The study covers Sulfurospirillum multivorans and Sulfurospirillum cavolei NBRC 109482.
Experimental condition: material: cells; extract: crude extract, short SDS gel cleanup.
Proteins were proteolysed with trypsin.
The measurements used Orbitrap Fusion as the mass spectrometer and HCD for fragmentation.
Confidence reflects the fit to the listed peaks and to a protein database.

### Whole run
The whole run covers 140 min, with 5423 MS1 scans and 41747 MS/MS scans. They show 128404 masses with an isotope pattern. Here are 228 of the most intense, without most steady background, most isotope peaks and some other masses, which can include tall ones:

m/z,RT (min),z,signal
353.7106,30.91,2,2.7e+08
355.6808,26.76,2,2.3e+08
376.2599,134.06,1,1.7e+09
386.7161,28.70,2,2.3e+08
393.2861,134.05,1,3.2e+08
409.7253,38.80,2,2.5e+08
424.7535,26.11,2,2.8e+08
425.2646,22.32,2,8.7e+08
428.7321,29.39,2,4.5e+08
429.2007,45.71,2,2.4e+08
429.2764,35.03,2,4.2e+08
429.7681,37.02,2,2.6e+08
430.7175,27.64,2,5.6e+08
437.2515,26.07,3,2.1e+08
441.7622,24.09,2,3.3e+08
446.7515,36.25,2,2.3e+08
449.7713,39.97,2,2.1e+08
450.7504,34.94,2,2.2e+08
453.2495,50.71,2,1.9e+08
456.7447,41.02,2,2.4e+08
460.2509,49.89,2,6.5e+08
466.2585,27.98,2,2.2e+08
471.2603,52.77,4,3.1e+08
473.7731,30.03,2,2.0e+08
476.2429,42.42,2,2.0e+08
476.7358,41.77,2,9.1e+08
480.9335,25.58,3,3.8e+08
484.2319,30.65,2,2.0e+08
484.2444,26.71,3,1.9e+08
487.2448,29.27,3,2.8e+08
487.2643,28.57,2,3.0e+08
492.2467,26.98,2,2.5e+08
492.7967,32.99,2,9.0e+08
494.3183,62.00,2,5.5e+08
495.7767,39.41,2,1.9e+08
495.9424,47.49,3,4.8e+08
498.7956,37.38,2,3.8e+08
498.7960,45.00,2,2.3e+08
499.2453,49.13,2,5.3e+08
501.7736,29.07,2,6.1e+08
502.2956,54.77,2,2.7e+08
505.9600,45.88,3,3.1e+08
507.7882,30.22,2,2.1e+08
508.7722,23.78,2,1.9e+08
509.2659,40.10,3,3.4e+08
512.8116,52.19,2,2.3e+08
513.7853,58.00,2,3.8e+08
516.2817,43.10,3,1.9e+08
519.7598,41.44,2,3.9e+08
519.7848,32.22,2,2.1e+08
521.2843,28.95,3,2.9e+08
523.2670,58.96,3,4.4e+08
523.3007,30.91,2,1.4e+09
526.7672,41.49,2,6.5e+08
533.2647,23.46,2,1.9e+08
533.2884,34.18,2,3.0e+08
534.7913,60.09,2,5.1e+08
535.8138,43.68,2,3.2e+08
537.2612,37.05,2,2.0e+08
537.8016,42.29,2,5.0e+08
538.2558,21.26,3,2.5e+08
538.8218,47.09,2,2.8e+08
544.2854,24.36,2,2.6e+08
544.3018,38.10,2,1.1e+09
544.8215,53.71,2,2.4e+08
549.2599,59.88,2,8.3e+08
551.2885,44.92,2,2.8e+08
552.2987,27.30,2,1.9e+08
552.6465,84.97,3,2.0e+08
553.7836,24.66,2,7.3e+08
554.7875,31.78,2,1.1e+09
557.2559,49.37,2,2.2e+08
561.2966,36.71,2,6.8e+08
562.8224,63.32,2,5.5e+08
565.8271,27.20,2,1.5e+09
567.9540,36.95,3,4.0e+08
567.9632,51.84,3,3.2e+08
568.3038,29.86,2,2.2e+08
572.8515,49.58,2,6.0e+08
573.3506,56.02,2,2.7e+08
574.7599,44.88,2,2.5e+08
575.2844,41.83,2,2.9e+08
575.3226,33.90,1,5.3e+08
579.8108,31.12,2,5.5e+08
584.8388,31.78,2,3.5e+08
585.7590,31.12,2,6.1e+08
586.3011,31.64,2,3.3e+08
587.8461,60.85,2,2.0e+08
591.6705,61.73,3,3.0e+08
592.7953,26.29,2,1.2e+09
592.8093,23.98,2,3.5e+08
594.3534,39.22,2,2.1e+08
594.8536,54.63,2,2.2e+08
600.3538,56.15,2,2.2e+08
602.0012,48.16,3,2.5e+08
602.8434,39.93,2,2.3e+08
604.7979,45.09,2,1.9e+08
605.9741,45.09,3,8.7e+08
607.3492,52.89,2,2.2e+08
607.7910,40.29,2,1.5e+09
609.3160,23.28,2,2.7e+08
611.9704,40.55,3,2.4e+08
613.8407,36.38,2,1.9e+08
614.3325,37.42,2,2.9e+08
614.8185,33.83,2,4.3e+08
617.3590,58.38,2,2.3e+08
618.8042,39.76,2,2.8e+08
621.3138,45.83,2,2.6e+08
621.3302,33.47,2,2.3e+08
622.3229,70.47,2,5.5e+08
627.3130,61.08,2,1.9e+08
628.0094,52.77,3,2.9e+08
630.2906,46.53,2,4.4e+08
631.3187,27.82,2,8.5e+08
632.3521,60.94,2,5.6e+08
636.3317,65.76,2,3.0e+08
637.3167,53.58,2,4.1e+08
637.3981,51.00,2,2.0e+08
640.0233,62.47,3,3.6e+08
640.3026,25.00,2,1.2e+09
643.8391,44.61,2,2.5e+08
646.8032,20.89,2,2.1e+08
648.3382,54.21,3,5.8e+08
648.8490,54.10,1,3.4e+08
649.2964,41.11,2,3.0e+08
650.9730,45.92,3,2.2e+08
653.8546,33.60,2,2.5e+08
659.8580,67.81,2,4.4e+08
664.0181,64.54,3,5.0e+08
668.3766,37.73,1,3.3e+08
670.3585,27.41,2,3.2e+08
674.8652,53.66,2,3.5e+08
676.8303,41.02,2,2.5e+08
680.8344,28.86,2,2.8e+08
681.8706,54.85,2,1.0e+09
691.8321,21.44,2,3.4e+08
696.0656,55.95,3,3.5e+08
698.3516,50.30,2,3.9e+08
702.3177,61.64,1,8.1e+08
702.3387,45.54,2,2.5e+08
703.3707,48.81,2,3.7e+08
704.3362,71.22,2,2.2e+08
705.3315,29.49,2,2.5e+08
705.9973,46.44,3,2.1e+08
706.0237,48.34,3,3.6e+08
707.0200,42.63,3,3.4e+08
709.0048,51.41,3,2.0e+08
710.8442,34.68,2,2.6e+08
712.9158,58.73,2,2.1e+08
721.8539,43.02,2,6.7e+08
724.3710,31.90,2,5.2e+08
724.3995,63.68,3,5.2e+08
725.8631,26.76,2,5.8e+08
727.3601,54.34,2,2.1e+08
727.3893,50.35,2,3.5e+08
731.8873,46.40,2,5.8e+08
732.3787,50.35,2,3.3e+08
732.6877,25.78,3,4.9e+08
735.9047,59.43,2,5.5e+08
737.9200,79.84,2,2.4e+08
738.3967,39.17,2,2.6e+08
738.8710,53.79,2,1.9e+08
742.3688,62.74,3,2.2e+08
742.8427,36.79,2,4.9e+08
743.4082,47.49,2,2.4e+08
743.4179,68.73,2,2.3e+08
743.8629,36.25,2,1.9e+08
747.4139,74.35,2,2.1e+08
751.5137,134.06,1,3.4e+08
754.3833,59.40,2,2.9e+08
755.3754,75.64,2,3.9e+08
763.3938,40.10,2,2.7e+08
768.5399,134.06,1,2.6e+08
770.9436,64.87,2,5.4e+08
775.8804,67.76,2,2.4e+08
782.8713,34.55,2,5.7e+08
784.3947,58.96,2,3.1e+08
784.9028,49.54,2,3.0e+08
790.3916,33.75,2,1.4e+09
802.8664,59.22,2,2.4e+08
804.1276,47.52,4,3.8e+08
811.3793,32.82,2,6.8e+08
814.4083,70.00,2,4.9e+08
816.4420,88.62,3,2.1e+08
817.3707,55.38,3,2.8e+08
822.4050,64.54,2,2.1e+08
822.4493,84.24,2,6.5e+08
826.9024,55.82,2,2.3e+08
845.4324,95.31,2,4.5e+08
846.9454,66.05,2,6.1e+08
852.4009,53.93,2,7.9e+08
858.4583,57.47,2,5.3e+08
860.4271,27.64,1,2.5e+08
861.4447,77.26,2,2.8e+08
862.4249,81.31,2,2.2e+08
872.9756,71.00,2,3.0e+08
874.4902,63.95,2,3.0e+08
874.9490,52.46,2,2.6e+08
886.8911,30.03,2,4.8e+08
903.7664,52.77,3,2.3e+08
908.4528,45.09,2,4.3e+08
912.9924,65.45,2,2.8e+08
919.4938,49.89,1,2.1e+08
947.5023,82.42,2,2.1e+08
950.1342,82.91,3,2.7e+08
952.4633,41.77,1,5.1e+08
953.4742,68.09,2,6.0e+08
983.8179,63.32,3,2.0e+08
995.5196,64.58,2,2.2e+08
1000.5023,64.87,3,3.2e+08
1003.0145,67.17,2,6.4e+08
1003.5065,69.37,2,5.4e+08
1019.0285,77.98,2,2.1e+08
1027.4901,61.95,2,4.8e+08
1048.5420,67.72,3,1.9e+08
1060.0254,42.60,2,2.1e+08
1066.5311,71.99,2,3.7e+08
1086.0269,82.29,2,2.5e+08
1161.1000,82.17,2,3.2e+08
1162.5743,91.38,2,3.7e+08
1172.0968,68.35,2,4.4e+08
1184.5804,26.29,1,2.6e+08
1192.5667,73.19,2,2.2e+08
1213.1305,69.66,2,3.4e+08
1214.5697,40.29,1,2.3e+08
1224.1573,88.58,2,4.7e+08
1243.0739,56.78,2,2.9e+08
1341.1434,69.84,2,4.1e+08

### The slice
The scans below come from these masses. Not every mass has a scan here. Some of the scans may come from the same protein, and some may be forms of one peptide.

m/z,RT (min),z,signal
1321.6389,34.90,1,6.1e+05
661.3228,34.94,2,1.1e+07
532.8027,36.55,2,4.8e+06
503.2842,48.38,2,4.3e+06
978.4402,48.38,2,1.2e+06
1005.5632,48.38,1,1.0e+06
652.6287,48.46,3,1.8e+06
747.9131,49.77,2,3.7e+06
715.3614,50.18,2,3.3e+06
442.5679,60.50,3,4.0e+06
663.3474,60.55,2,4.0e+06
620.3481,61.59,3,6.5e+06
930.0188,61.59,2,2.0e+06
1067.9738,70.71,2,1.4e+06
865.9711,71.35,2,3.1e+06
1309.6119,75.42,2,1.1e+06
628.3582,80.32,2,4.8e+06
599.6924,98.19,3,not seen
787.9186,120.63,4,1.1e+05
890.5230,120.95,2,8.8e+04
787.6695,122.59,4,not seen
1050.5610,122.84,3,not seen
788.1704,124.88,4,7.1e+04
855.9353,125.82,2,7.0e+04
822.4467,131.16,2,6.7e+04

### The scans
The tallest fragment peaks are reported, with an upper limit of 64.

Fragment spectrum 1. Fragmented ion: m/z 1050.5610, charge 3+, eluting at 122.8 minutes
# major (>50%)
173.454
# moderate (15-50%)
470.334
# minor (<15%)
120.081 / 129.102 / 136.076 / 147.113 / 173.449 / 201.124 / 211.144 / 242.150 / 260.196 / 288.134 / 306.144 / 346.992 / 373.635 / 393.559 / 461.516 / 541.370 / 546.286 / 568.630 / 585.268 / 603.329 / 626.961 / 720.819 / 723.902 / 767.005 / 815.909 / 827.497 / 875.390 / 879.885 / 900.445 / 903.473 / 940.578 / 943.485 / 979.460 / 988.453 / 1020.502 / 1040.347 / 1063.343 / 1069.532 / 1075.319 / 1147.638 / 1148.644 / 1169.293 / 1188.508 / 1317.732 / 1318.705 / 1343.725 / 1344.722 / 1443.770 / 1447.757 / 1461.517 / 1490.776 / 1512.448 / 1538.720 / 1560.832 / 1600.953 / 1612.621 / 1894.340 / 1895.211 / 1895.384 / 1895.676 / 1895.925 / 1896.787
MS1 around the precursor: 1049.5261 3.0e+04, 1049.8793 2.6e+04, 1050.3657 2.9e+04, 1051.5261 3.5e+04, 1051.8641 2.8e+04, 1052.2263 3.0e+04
Suggested sequence: YLHEAHLLNLLQTSGNPIIFYTDFISK picked at isotope +2 (prob. 0.55)
Fragment assignments:
m/z 546.286: b9^2
m/z 136.076: Y immonium
m/z 129.102: y1-18
m/z 120.081: F immonium
m/z 1020.502: y8
m/z 1344.722: y11+i
m/z 1317.732: b11
m/z 1343.725: y11
m/z 147.113: y1

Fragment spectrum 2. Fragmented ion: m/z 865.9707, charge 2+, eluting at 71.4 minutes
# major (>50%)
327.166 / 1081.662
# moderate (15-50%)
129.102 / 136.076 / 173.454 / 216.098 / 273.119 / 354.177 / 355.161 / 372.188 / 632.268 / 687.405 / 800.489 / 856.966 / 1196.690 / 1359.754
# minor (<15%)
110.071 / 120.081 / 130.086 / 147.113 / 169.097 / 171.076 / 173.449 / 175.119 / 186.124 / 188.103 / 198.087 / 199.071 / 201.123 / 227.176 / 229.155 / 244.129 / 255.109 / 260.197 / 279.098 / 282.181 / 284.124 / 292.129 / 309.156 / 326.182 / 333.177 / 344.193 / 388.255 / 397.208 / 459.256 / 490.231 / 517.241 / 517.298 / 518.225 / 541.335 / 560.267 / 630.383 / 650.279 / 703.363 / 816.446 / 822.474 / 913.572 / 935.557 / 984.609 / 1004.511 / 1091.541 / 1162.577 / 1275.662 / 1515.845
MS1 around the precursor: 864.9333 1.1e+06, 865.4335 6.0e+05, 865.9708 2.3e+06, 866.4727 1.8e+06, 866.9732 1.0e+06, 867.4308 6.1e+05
Suggested sequence: QSGVYDPALLGLEGALK (prob. 0.99)
Fragment assignments:
m/z 1081.662: y11
m/z 687.405: y7
m/z 355.161: b4-17
m/z 136.076: Y immonium
m/z 1196.690: y12
m/z 1359.754: y13
m/z 129.102: y1-18
m/z 632.268: b6-18
m/z 216.098: b2
m/z 856.966: prec-18^2
m/z 800.489: y8
m/z 372.188: b4
m/z 273.119: b3
m/z 354.177: b4-18
m/z 388.255: y4
m/z 344.193: a4
m/z 913.572: y9
m/z 198.087: b2-18
m/z 147.113: y1
m/z 517.298: y5
m/z 260.197: y2
m/z 541.335: y11^2
m/z 984.609: y10
m/z 282.181: internal PAL
m/z 255.109: b3-18
m/z 650.279: b6
m/z 188.103: a2
m/z 518.225: b5-17
m/z 244.129: internal SGV
m/z 1515.845: y15
m/z 130.086: y1-17
m/z 169.097: internal PA
m/z 517.241: b5-18
m/z 199.071: b2-17
m/z 630.383: y6
m/z 397.208: internal DPAL
m/z 284.124: internal DPA
m/z 279.098: internal YD
m/z 227.176: internal LL

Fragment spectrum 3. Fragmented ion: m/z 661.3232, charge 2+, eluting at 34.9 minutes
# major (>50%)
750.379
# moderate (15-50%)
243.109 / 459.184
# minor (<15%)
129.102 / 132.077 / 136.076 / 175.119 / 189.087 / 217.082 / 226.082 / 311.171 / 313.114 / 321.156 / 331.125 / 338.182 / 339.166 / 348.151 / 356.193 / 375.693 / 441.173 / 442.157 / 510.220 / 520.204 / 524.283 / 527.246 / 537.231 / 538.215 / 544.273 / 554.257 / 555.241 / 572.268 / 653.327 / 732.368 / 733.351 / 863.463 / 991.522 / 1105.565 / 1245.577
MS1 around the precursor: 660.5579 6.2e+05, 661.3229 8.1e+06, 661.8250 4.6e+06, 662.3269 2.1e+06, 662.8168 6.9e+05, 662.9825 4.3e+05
Suggested sequence: SENQIPESVYR (prob. 0.99)
Fragment assignments:
m/z 750.379: y6
m/z 459.184: b4
m/z 243.109: internal NQ
m/z 863.463: y7
m/z 217.082: b2
m/z 524.283: y4
m/z 572.268: b5
m/z 331.125: b3
m/z 189.087: a2
m/z 991.522: y8
m/z 442.157: b4-17
m/z 356.193: internal NQI
m/z 1105.565: y9
m/z 555.241: b5-17
m/z 544.273: a5
m/z 175.119: y1
m/z 338.182: y2
m/z 441.173: b4-18
m/z 733.351: y6-17
m/z 653.327: y5
m/z 375.693: y6^2
m/z 732.368: y6-18
m/z 554.257: b5-18
m/z 136.076: Y immonium
m/z 321.156: y2-17
m/z 313.114: b3-18

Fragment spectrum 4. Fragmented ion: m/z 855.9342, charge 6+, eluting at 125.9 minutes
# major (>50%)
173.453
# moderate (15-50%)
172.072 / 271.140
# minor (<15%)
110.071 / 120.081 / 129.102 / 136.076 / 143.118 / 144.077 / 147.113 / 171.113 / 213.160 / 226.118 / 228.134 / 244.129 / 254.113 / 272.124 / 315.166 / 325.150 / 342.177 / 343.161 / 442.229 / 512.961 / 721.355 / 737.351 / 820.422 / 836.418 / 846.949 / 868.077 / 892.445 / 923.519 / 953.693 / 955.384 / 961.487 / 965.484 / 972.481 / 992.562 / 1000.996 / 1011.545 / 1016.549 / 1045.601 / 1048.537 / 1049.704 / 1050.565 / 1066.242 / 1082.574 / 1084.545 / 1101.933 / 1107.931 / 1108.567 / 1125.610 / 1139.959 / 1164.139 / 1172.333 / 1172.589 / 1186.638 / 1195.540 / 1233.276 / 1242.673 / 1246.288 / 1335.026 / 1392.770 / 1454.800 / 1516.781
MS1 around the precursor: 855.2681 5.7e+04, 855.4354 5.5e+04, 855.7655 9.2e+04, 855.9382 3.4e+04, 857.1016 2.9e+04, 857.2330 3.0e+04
Suggested sequence: unidentified

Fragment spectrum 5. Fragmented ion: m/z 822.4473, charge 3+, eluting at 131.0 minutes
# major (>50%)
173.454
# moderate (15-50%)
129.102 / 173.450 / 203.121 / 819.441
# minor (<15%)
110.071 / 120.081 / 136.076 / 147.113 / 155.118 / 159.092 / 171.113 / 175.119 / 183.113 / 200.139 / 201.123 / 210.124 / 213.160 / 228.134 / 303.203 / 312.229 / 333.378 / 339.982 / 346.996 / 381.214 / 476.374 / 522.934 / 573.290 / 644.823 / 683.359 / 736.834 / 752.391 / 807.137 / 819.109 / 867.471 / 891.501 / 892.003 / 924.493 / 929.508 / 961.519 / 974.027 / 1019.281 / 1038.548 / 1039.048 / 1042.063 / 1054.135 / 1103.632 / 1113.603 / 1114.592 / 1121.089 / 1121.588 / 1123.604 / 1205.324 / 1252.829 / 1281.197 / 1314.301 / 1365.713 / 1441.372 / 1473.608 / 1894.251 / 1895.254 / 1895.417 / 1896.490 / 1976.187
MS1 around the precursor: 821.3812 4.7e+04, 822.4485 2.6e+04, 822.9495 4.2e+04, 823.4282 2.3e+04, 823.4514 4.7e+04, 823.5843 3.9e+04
Suggested sequence: no reliable match

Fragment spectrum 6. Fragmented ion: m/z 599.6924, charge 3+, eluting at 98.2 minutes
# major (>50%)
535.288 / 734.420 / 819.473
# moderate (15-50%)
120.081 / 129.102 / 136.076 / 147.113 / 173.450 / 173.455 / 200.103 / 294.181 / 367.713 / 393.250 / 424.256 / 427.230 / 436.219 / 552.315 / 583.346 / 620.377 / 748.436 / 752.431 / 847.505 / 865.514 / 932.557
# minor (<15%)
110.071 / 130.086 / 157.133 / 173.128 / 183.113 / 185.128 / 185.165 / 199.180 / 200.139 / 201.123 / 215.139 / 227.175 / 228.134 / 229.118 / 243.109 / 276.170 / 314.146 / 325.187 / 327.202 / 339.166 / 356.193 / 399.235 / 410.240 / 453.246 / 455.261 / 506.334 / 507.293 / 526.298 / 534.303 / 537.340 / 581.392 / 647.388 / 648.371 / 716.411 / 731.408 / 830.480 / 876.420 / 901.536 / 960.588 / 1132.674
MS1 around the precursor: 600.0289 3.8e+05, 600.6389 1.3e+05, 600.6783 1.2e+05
Suggested sequence: QPLNVLSLLAQNIVFK (prob. 0.99)
Fragment assignments:
m/z 819.473: y7
m/z 535.288: b5-17
m/z 734.420: b7-18
m/z 294.181: y2
m/z 748.436: y6
m/z 129.102: y1-18
m/z 932.557: y8
m/z 620.377: y5
m/z 147.113: y1
m/z 847.505: b8-18
m/z 865.514: b8
m/z 552.315: b5
m/z 120.081: F immonium
m/z 752.431: b7
m/z 393.250: y3
m/z 427.230: internal LAQN
m/z 424.256: internal PLNV
m/z 200.103: internal AQ
m/z 436.219: b4-17
m/z 1132.674: y10
m/z 648.371: b6-17
m/z 228.134: internal LN
m/z 731.408: y6-17
m/z 157.133: internal LA-28
m/z 534.303: b5-18
m/z 130.086: y1-17
m/z 314.146: internal AQN
m/z 327.202: internal LNV
m/z 199.180: internal LL-28
m/z 201.123: internal LS
m/z 356.193: internal QNI
m/z 325.187: internal PLN
m/z 506.334: y4
m/z 173.128: internal LS-28
m/z 647.388: b6-18
m/z 200.139: internal LN-28
m/z 185.128: internal LA
m/z 453.246: b4
m/z 410.240: y7^2
m/z 243.109: internal QN
m/z 455.261: internal QNIV
m/z 537.340: internal PLNVL
m/z 227.175: internal LL
m/z 960.588: b9-18
m/z 276.170: y2-18
m/z 183.113: internal LS-18

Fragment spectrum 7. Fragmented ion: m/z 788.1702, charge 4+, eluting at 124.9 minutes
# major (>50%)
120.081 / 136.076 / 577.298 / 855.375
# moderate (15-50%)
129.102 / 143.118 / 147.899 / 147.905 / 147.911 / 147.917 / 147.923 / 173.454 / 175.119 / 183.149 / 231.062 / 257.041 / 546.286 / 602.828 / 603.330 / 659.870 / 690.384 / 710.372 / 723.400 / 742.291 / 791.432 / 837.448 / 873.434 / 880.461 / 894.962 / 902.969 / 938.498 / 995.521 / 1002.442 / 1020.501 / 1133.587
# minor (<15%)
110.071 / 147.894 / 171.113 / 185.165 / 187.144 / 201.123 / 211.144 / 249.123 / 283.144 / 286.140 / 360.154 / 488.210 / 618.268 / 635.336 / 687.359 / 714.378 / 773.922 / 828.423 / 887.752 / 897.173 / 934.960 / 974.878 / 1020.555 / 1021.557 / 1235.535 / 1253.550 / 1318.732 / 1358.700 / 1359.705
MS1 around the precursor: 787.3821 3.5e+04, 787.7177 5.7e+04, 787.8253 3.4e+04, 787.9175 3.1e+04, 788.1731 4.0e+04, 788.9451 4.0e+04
Suggested sequence: YLHEAHLLNLLQTSGNPIIFYTDFISK picked at isotope +2 (prob. 0.90)
Fragment assignments:
m/z 120.081: F immonium
m/z 136.076: Y immonium
m/z 129.102: y1-18
m/z 1133.587: y9
m/z 902.969: b16^2
m/z 1020.501: y8
m/z 723.400: b12^2
m/z 546.286: b9^2
m/z 603.330: b10^2+i
m/z 602.828: b10^2
m/z 873.434: y7
m/z 710.372: y6
m/z 773.922: b13^2
m/z 110.071: H immonium
m/z 360.154: internal TSGN

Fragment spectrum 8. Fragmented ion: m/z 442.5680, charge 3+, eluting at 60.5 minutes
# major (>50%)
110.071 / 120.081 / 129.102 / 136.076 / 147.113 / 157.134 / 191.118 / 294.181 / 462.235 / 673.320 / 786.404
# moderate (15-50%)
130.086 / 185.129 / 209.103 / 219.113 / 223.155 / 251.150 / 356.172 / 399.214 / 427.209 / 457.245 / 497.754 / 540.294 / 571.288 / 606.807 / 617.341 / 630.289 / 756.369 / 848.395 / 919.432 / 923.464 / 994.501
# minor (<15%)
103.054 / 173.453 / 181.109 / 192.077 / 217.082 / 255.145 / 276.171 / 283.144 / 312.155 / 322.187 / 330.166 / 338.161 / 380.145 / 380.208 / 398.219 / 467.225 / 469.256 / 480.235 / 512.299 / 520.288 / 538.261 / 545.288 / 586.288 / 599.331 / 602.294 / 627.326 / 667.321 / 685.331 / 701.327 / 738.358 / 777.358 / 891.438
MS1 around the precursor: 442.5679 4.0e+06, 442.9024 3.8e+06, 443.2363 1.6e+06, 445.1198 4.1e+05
Suggested sequence: IAFAHLSEYFK (prob. 0.99)
Fragment assignments:
m/z 462.235: y7^2
m/z 786.404: y6
m/z 120.081: F immonium
m/z 673.320: y5
m/z 110.071: H immonium
m/z 136.076: Y immonium
m/z 147.113: y1
m/z 191.118: internal AF-28
m/z 157.134: a2
m/z 294.181: y2
m/z 129.102: y1-18
m/z 130.086: y1-17
m/z 219.113: internal AF
m/z 606.807: y10^2
m/z 497.754: y8^2
m/z 209.103: internal AH
m/z 923.464: y7
m/z 251.150: internal HL
m/z 356.172: internal FAH
m/z 457.245: y3
m/z 994.501: y8
m/z 185.129: b2
m/z 427.209: internal AFAH
m/z 571.288: y9^2
m/z 223.155: internal HL-28
m/z 540.294: b5
m/z 181.109: internal AH-28
m/z 512.299: a5
m/z 380.145: internal SEY
m/z 322.187: internal AHL
m/z 467.225: internal HLSE
m/z 586.288: y4
m/z 276.171: y2-18
m/z 469.256: internal FAHL
m/z 330.166: internal LSE
m/z 217.082: internal SE
m/z 312.155: internal LSE-18

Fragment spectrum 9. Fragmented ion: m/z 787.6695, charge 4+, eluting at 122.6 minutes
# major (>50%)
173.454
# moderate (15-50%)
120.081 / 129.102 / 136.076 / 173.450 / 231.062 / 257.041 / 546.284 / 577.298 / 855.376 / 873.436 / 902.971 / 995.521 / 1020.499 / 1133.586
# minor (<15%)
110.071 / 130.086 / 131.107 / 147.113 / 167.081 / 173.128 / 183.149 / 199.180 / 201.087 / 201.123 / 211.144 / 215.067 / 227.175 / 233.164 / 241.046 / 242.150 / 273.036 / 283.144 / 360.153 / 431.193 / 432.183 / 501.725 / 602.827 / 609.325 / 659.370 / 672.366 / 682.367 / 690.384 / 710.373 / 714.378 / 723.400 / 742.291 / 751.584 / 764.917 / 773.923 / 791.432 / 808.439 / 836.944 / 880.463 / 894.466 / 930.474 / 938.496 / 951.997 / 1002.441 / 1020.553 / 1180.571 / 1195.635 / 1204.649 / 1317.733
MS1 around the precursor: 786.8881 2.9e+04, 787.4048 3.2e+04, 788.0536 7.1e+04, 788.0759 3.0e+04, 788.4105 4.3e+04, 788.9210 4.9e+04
Suggested sequence: YLHEAHLLNLLQTSGNPIIFYTDFISK (prob. 0.99)
Fragment assignments:
m/z 120.081: F immonium
m/z 902.971: b16^2
m/z 136.076: Y immonium
m/z 1133.586: y9
m/z 129.102: y1-18
m/z 1020.499: y8
m/z 873.436: y7
m/z 546.284: b9^2
m/z 723.400: b12^2
m/z 602.827: b10^2
m/z 659.370: b11^2
m/z 183.149: internal PI-28
m/z 710.373: y6
m/z 808.439: b14-18^2
m/z 836.944: b15-18^2
m/z 1317.733: b11
m/z 1204.649: b10
m/z 110.071: H immonium
m/z 211.144: internal PI
m/z 147.113: y1
m/z 227.175: internal LL
m/z 764.917: b13-18^2
m/z 199.180: internal LL-28
m/z 773.923: b13^2
m/z 173.128: internal IS-28
m/z 242.150: internal LQ
m/z 201.123: internal IS
m/z 672.366: y11^2
m/z 130.086: y1-17
m/z 894.466: b16-17^2
m/z 201.087: internal EA
m/z 360.153: internal TSGN
m/z 609.325: y5
Further peaks fit a co-eluting peptide: FHGGDNNLFYSLGFTIPFDAK (3+), giving y5 577.298, y6 690.384, b7 742.291, y7 791.432, b8 855.376, y8 938.496, y9 995.521, b9 1002.441, y11 1195.635

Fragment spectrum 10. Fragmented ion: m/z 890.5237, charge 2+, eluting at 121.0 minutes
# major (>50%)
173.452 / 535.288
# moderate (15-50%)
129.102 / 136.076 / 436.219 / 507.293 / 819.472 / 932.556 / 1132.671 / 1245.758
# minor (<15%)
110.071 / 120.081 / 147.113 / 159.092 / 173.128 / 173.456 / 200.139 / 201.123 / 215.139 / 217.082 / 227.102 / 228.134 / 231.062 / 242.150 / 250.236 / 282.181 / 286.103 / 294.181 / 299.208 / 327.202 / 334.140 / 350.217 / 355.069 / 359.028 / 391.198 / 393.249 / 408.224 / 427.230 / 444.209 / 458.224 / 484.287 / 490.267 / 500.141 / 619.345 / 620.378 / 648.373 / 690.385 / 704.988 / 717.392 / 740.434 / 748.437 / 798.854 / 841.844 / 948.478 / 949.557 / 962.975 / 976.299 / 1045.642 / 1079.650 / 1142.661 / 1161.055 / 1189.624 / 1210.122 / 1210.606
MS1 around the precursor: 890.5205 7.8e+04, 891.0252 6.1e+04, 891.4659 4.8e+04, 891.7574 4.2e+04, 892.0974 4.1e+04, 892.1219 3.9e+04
Against scan 6, the neutral mass is about 17.02 Da lighter. Recurring here: scan 6's y1, y2, y3, y5, y6, y7, y8 and y10. Moved by the same mass: that scan's b4 to 436.219, b5 to 535.288.
Suggested sequence: (pyro)-QPLNVLSLLAQNIVFK (prob. 0.95)
Fragment assignments:
m/z 535.288: b5
m/z 1245.758: y11
m/z 436.219: b4
m/z 1132.671: y10
m/z 507.293: a5
m/z 129.102: y1-18
m/z 932.556: y8
m/z 819.472: y7
m/z 120.081: F immonium
m/z 648.373: b6
m/z 228.134: internal LN
m/z 294.181: y2
m/z 1045.642: y9
m/z 147.113: y1
m/z 620.378: y5
m/z 393.249: y3
m/z 427.230: internal LAQN
m/z 201.123: internal LS
m/z 717.392: b7-18
m/z 200.139: internal LN-28
m/z 748.437: y6
m/z 408.224: a4
m/z 173.128: internal LS-28
m/z 327.202: internal LNV
m/z 1142.661: b11-18

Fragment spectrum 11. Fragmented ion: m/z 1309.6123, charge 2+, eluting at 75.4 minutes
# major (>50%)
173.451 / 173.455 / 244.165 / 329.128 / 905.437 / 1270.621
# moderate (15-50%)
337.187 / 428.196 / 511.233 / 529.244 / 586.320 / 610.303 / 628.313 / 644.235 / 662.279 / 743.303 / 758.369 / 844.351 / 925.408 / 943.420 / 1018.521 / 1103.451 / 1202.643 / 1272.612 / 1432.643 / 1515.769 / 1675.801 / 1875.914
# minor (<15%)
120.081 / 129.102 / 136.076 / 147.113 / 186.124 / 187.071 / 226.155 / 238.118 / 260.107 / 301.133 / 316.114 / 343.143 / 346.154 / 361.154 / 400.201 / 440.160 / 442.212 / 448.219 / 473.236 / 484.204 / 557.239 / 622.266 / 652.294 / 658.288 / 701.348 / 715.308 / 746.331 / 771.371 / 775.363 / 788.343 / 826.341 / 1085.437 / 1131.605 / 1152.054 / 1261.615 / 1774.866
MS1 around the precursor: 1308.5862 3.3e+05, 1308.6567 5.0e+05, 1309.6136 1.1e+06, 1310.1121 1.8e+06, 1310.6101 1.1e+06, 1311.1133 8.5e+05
Suggested sequence: GEEPAC(cam)VTVC(cam)PTDALIFGDLNDPK (prob. 0.99)
Fragment assignments:
m/z 244.165: y2
m/z 905.437: y8
m/z 329.128: internal PAC(cam)
m/z 1515.769: y14
m/z 1675.801: y15
m/z 743.303: b7
m/z 428.196: internal PAC(cam)V
m/z 758.369: y7
m/z 943.420: b9
m/z 644.235: b6
m/z 1018.521: y9
m/z 529.244: internal PAC(cam)VT
m/z 844.351: b8
m/z 925.408: b9-18
m/z 1875.914: y17
m/z 586.320: y5
m/z 1202.643: y11
m/z 628.313: internal PAC(cam)VTV
m/z 1103.451: b10
m/z 129.102: y1-18
m/z 826.341: b8-18
m/z 316.114: b3
m/z 1152.054: y21^2
m/z 343.143: internal C(cam)VT-18
m/z 147.113: y1
m/z 473.236: y4
m/z 484.204: b5
m/z 226.155: y2-18
m/z 260.107: internal C(cam)V
m/z 361.154: internal C(cam)VT
m/z 187.071: b2
m/z 1774.866: y16
m/z 701.348: y6
m/z 715.308: a7
m/z 1085.437: b10-18
m/z 1131.605: y10
m/z 120.081: F immonium

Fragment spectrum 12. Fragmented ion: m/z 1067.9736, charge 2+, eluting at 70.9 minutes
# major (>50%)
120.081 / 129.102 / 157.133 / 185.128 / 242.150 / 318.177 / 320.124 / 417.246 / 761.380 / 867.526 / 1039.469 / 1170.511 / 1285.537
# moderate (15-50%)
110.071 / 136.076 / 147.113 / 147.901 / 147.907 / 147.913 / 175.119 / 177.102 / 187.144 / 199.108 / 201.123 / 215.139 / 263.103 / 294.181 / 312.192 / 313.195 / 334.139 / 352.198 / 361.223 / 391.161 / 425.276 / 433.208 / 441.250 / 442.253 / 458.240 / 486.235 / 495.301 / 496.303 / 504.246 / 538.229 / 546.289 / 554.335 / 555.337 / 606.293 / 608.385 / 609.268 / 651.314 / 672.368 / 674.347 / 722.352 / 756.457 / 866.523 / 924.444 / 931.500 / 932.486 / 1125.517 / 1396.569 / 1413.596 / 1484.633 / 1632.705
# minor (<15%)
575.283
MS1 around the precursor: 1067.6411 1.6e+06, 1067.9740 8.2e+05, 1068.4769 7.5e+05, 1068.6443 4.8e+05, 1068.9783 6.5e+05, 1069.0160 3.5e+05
Suggested sequence: ALGFDFAQDMDYSQEVGNK (prob. 0.99)
Fragment assignments:
m/z 318.177: y3
m/z 1285.537: y11
m/z 761.380: y7
m/z 120.081: F immonium
m/z 242.150: b3
m/z 417.246: y4
m/z 129.102: y1-18
m/z 1039.469: y9
m/z 320.124: internal GFD
m/z 1170.511: y10
m/z 185.128: b2
m/z 157.133: a2
m/z 1484.633: y13
m/z 924.444: y8
m/z 1413.596: y12
m/z 504.246: b5
m/z 147.113: y1
m/z 546.289: y5
m/z 136.076: Y immonium
m/z 1396.569: y12-17
m/z 433.208: internal LGFD
m/z 674.347: y6
m/z 486.235: b5-18
m/z 722.352: b7
m/z 263.103: internal FD
m/z 651.314: b6
m/z 334.139: internal DFA

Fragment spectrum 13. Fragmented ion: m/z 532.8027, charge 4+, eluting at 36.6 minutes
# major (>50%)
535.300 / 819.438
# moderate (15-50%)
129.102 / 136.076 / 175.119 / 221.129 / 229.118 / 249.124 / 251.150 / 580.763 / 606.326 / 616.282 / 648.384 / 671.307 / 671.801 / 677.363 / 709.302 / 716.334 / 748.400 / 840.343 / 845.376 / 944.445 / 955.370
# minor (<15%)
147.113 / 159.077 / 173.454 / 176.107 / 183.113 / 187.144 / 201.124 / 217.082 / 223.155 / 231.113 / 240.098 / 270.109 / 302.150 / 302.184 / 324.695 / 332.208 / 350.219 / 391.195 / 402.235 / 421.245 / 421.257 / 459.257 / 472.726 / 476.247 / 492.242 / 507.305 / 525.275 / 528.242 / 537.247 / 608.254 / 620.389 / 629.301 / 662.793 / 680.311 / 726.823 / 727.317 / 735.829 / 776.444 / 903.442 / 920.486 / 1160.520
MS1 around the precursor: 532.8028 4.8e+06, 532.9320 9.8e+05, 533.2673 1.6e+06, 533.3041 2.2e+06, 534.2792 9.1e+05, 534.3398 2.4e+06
Suggested sequence: unknown

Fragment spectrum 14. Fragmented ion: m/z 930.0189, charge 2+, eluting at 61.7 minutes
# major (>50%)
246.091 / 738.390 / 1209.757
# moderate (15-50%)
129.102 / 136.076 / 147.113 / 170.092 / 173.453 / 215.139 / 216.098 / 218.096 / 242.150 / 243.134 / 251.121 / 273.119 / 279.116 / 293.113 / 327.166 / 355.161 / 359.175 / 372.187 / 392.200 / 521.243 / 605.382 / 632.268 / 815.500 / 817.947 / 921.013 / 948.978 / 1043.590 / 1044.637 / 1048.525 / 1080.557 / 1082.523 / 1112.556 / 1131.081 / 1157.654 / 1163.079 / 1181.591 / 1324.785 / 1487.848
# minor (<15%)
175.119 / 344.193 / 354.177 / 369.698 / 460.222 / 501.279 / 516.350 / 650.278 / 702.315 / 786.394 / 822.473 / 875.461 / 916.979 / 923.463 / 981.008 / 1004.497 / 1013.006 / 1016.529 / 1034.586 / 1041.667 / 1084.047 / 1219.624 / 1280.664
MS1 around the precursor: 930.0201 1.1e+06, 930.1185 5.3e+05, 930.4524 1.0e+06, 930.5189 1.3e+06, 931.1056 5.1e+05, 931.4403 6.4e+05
Relative to scan 2, this peptide measures about 128.10 Da heavier. Recurring here: scan 2's b2, b3, b4, b6 and y1. Moved by the same mass, divided by the ion's charge: that scan's y4 to 516.350 (y5 here), y7 to 815.500 (y8 here), y9 to 1041.667 (y10 here), y11 to 1209.757 (y12 here), y11^2 to 605.382 (y12^2 here).
Suggested sequence: QSGVYDPALLGLEGALKK (prob. 0.99)
Fragment assignments:
m/z 1209.757: y12
m/z 355.161: b4-17
m/z 129.102: y1-18
m/z 815.500: y8
m/z 921.013: prec-18^2
m/z 242.150: internal GAL
m/z 1324.785: y13
m/z 632.268: b6-18
m/z 1487.848: y14
m/z 605.382: y12^2
m/z 372.187: b4
m/z 136.076: Y immonium
m/z 147.113: y1
m/z 216.098: b2
m/z 273.119: b3
m/z 354.177: b4-18
m/z 650.278: b6
m/z 822.473: y16^2
m/z 516.350: y5
m/z 1041.667: y10
m/z 344.193: a4

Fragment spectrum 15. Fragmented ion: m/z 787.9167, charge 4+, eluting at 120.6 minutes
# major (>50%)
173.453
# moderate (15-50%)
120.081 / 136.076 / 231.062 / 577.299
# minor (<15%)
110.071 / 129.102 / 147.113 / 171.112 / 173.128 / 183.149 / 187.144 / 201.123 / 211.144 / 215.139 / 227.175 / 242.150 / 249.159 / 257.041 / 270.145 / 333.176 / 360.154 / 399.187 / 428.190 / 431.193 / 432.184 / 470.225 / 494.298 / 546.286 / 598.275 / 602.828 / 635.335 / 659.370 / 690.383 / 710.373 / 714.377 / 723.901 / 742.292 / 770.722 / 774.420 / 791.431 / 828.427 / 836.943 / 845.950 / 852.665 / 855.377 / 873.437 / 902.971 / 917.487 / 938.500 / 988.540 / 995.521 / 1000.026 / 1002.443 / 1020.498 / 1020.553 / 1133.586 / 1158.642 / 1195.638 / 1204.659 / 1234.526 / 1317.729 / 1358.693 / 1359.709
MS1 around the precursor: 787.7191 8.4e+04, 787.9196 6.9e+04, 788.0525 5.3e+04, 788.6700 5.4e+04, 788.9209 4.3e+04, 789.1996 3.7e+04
Suggested sequence: YLHEAHLLNLLQTSGNPIIFYTDFISK picked at isotope +1 (prob. 0.70); alternatively YLHEAHLLNLLQTSGN(deam)PIIFYTDFISK (prob. 0.15)
Fragment assignments (best match):
m/z 120.081: F immonium
m/z 136.076: Y immonium
m/z 129.102: y1-18
m/z 1020.498: y8
m/z 1133.586: y9
m/z 873.437: y7
m/z 602.828: b10^2
m/z 546.286: b9^2
m/z 902.971: b16^2
m/z 1317.729: b11
m/z 147.113: y1
m/z 110.071: H immonium
m/z 1204.659: b10
m/z 710.373: y6
m/z 845.950: b15^2
m/z 249.159: a2
m/z 836.943: b15-18^2
m/z 360.154: internal TSGN
m/z 659.370: b11^2
m/z 494.298: y4

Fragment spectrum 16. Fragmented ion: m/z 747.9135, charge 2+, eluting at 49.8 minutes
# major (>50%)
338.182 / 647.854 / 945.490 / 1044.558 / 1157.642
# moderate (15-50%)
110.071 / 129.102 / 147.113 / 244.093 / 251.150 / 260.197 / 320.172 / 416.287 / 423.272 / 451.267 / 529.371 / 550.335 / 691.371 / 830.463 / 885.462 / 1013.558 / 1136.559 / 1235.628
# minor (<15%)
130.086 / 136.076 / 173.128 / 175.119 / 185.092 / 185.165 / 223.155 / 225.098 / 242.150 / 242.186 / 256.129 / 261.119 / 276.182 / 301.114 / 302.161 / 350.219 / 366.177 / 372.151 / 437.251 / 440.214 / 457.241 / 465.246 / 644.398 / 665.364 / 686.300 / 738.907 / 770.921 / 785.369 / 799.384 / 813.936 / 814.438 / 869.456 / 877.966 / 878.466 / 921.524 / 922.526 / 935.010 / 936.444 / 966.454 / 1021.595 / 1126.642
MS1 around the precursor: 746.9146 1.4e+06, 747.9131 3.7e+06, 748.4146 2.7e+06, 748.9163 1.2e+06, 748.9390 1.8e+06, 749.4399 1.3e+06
Suggested sequence: LSHLVDGEDLGVLK (prob. 0.99)
Fragment assignments:
m/z 338.182: b3
m/z 1044.558: y10
m/z 647.854: y12^2
m/z 945.490: y9
m/z 1157.642: y11
m/z 451.267: b4
m/z 320.172: b3-18
m/z 129.102: y1-18
m/z 110.071: H immonium
m/z 830.463: y8
m/z 260.197: y2
m/z 529.371: y5
m/z 251.150: internal HL
m/z 147.113: y1
m/z 550.335: b5
m/z 691.371: y13^2
m/z 1136.559: b11
m/z 416.287: y4
m/z 423.272: a4
m/z 1235.628: b12
m/z 223.155: internal HL-28
m/z 225.098: internal SH
m/z 130.086: y1-17
m/z 966.454: b9
m/z 665.364: b6
m/z 738.907: prec-18^2
m/z 644.398: y6
m/z 465.246: internal HLVD
m/z 242.186: y2-18
m/z 437.251: internal SHLV
m/z 173.128: a2
m/z 350.219: internal HLV

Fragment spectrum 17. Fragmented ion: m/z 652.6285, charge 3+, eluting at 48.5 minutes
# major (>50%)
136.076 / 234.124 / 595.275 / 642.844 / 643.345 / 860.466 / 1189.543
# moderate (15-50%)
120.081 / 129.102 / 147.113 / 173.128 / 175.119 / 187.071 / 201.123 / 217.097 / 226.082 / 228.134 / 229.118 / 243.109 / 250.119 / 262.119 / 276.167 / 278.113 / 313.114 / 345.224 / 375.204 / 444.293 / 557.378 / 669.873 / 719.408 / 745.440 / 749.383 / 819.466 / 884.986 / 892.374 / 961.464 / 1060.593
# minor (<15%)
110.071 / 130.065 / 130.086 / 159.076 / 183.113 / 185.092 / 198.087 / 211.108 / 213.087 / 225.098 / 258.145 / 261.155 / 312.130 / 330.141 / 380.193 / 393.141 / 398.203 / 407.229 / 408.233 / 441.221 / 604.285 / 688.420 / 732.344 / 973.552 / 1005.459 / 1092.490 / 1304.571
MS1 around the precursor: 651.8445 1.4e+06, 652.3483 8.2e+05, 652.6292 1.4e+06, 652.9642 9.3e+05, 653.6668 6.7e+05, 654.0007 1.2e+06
Suggested sequence: NFINYDPSIC(cam)QYHER (prob. 0.99)
Fragment assignments:
m/z 234.124: a2
m/z 595.275: y9^2
m/z 1189.543: y9
m/z 136.076: Y immonium
m/z 175.119: y1
m/z 892.374: y6
m/z 262.119: b2
m/z 120.081: F immonium
m/z 375.204: b3
m/z 1005.459: y7
m/z 1092.490: y8
m/z 604.285: y4
m/z 110.071: H immonium
m/z 441.221: y3
m/z 393.141: internal NYD
m/z 732.344: y5
m/z 1304.571: y10
Further peaks fit a co-eluting peptide: QNSLNGMIVAVR (2+), giving b2 243.109, b3 330.141, y3 345.224, y4 444.293, y5 557.378, y6 688.420, y7 745.440

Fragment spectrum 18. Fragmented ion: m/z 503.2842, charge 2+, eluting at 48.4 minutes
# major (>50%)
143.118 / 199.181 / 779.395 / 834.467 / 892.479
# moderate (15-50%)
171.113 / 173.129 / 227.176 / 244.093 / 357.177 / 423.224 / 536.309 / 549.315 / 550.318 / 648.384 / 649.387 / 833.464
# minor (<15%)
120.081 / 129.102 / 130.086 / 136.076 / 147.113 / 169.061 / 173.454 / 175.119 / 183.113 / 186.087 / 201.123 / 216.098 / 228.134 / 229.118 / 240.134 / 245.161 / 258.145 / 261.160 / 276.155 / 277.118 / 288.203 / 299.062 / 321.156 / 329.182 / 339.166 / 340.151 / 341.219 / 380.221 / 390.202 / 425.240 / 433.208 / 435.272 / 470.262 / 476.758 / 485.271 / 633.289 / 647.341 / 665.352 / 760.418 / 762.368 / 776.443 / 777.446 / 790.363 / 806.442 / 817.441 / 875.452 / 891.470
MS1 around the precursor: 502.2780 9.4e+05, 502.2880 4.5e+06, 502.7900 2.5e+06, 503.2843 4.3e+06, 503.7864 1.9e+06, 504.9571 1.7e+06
Suggested sequence: ILNEIFEK (prob. 0.99)
Fragment assignments:
m/z 779.395: y6
m/z 199.181: a2
m/z 892.479: y7
m/z 423.224: y3
m/z 357.177: internal LNE
m/z 227.176: b2
m/z 244.093: internal NE
m/z 536.309: y4
m/z 129.102: y1-18
m/z 147.113: y1
m/z 665.352: y5
m/z 276.155: y2
m/z 762.368: y6-17
m/z 258.145: y2-18
m/z 228.134: internal LN
m/z 130.086: y1-17
m/z 470.262: b4
m/z 277.118: internal FE
m/z 120.081: F immonium
m/z 875.452: y7-17
m/z 390.202: y6^2
m/z 647.341: y5-18
m/z 341.219: b3
m/z 339.166: internal LNE-18
m/z 216.098: internal NE-28
m/z 261.160: internal IF

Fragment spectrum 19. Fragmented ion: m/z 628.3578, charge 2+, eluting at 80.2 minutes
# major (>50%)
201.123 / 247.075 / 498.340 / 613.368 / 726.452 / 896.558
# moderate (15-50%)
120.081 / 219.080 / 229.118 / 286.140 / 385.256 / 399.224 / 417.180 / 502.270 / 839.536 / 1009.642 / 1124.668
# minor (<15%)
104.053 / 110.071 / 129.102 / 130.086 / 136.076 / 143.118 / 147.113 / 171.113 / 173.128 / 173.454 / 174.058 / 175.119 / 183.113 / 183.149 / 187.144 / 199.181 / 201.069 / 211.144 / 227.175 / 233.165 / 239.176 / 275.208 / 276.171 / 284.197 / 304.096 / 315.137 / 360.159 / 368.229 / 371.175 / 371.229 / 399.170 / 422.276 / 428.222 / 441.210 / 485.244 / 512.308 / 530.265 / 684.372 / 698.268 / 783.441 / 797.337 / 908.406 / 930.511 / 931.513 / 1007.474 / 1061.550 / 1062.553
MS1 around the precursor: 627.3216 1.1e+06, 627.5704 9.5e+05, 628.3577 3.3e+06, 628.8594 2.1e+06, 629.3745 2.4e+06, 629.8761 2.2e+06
Suggested sequence: MDLGLIDIPLR (prob. 0.99)
Fragment assignments:
m/z 896.558: y8
m/z 498.340: y4
m/z 726.452: y6
m/z 613.368: y5
m/z 247.075: b2
m/z 201.123: internal DL-28
m/z 385.256: y3
m/z 839.536: y7
m/z 1009.642: y9
m/z 417.180: b4
m/z 286.140: internal DLG
m/z 229.118: internal DL
m/z 1124.668: y10
m/z 399.224: internal DLGL
m/z 219.080: a2
m/z 502.270: a5
m/z 368.229: y3-17
m/z 183.149: internal IP-28
m/z 360.159: b3
m/z 284.197: internal LGL
m/z 530.265: b5
m/z 175.119: y1
m/z 211.144: internal IP
m/z 171.113: internal LG
m/z 399.170: b4-18
m/z 104.053: M immonium
m/z 199.181: internal LI-28
m/z 143.118: internal LG-28
m/z 227.175: internal LI

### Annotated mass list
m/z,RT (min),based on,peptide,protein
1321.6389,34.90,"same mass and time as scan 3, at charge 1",SENQIPESVYR,psrB
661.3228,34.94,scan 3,SENQIPESVYR,psrB
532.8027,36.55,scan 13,not assigned,-
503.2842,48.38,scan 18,ILNEIFEK,Polyferredoxin (A0AA86E0M7)
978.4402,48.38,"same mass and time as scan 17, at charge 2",NFINYDPSIC(cam)QYHER,Polyferredoxin (A0AA86E0M7)
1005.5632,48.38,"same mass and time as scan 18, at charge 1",ILNEIFEK,Polyferredoxin (A0AA86E0M7)
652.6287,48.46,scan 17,NFINYDPSIC(cam)QYHER,Polyferredoxin (A0AA86E0M7)
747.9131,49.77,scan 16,LSHLVDGEDLGVLK,Polyferredoxin (A0AA86E0M7)
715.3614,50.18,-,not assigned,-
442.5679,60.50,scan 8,IAFAHLSEYFK,Polyferredoxin (A0AA86E0M7)
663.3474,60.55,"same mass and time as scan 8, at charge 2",IAFAHLSEYFK,Polyferredoxin (A0AA86E0M7)
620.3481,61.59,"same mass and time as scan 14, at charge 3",QSGVYDPALLGLEGALKK,Polyferredoxin (A0AA86E0M7)
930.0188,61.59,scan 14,QSGVYDPALLGLEGALKK,Polyferredoxin (A0AA86E0M7)
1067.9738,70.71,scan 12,ALGFDFAQDMDYSQEVGNK,Polyferredoxin (A0AA86E0M7)
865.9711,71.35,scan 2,QSGVYDPALLGLEGALK,Polyferredoxin (A0AA86E0M7)
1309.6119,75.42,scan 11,GEEPAC(cam)VTVC(cam)PTDALIFGDLNDPK,psrB
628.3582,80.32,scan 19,MDLGLIDIPLR,Polyferredoxin (A0AA86E0M7)
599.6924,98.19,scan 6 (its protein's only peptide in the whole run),QPLNVLSLLAQNIVFK,histidine kinase (A0AA86AN30) (rests on one peptide)
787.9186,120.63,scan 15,YLHEAHLLNLLQTSGNPIIFYTDFISK picked at isotope +1 (modification uncertain),Polyferredoxin (A0AA86E0M7)
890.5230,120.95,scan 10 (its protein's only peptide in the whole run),(pyro)-QPLNVLSLLAQNIVFK,histidine kinase (A0AA86AN30) (rests on one peptide)
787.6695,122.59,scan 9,YLHEAHLLNLLQTSGNPIIFYTDFISK,Polyferredoxin (A0AA86E0M7)
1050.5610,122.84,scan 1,YLHEAHLLNLLQTSGNPIIFYTDFISK picked at isotope +2 (uncertain),"Polyferredoxin (A0AA86E0M7), if the peptide is right"
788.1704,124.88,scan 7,YLHEAHLLNLLQTSGNPIIFYTDFISK picked at isotope +2,Polyferredoxin (A0AA86E0M7)
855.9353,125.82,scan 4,not assigned,-
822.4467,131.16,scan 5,not assigned,-

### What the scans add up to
- Scans 2, 7, 8, 9, 12, 14, 15, 16, 17, 18 and 19: 9 peptides of Polyferredoxin (SMUL_2904, A0AA86E0M7). These scans cover residues 75-93, 165-182, 194-208, 264-274, 285-295, 308-334, 342-349 and 397-410 of its 560 residues. Scan 1 may belong here too.
- Scans 3 and 11: 2 peptides of Polysulfide reductase, subunit B (psrB, A0AA86DYQ1). These scans cover residues 26-36 and 130-153 of its 190 residues.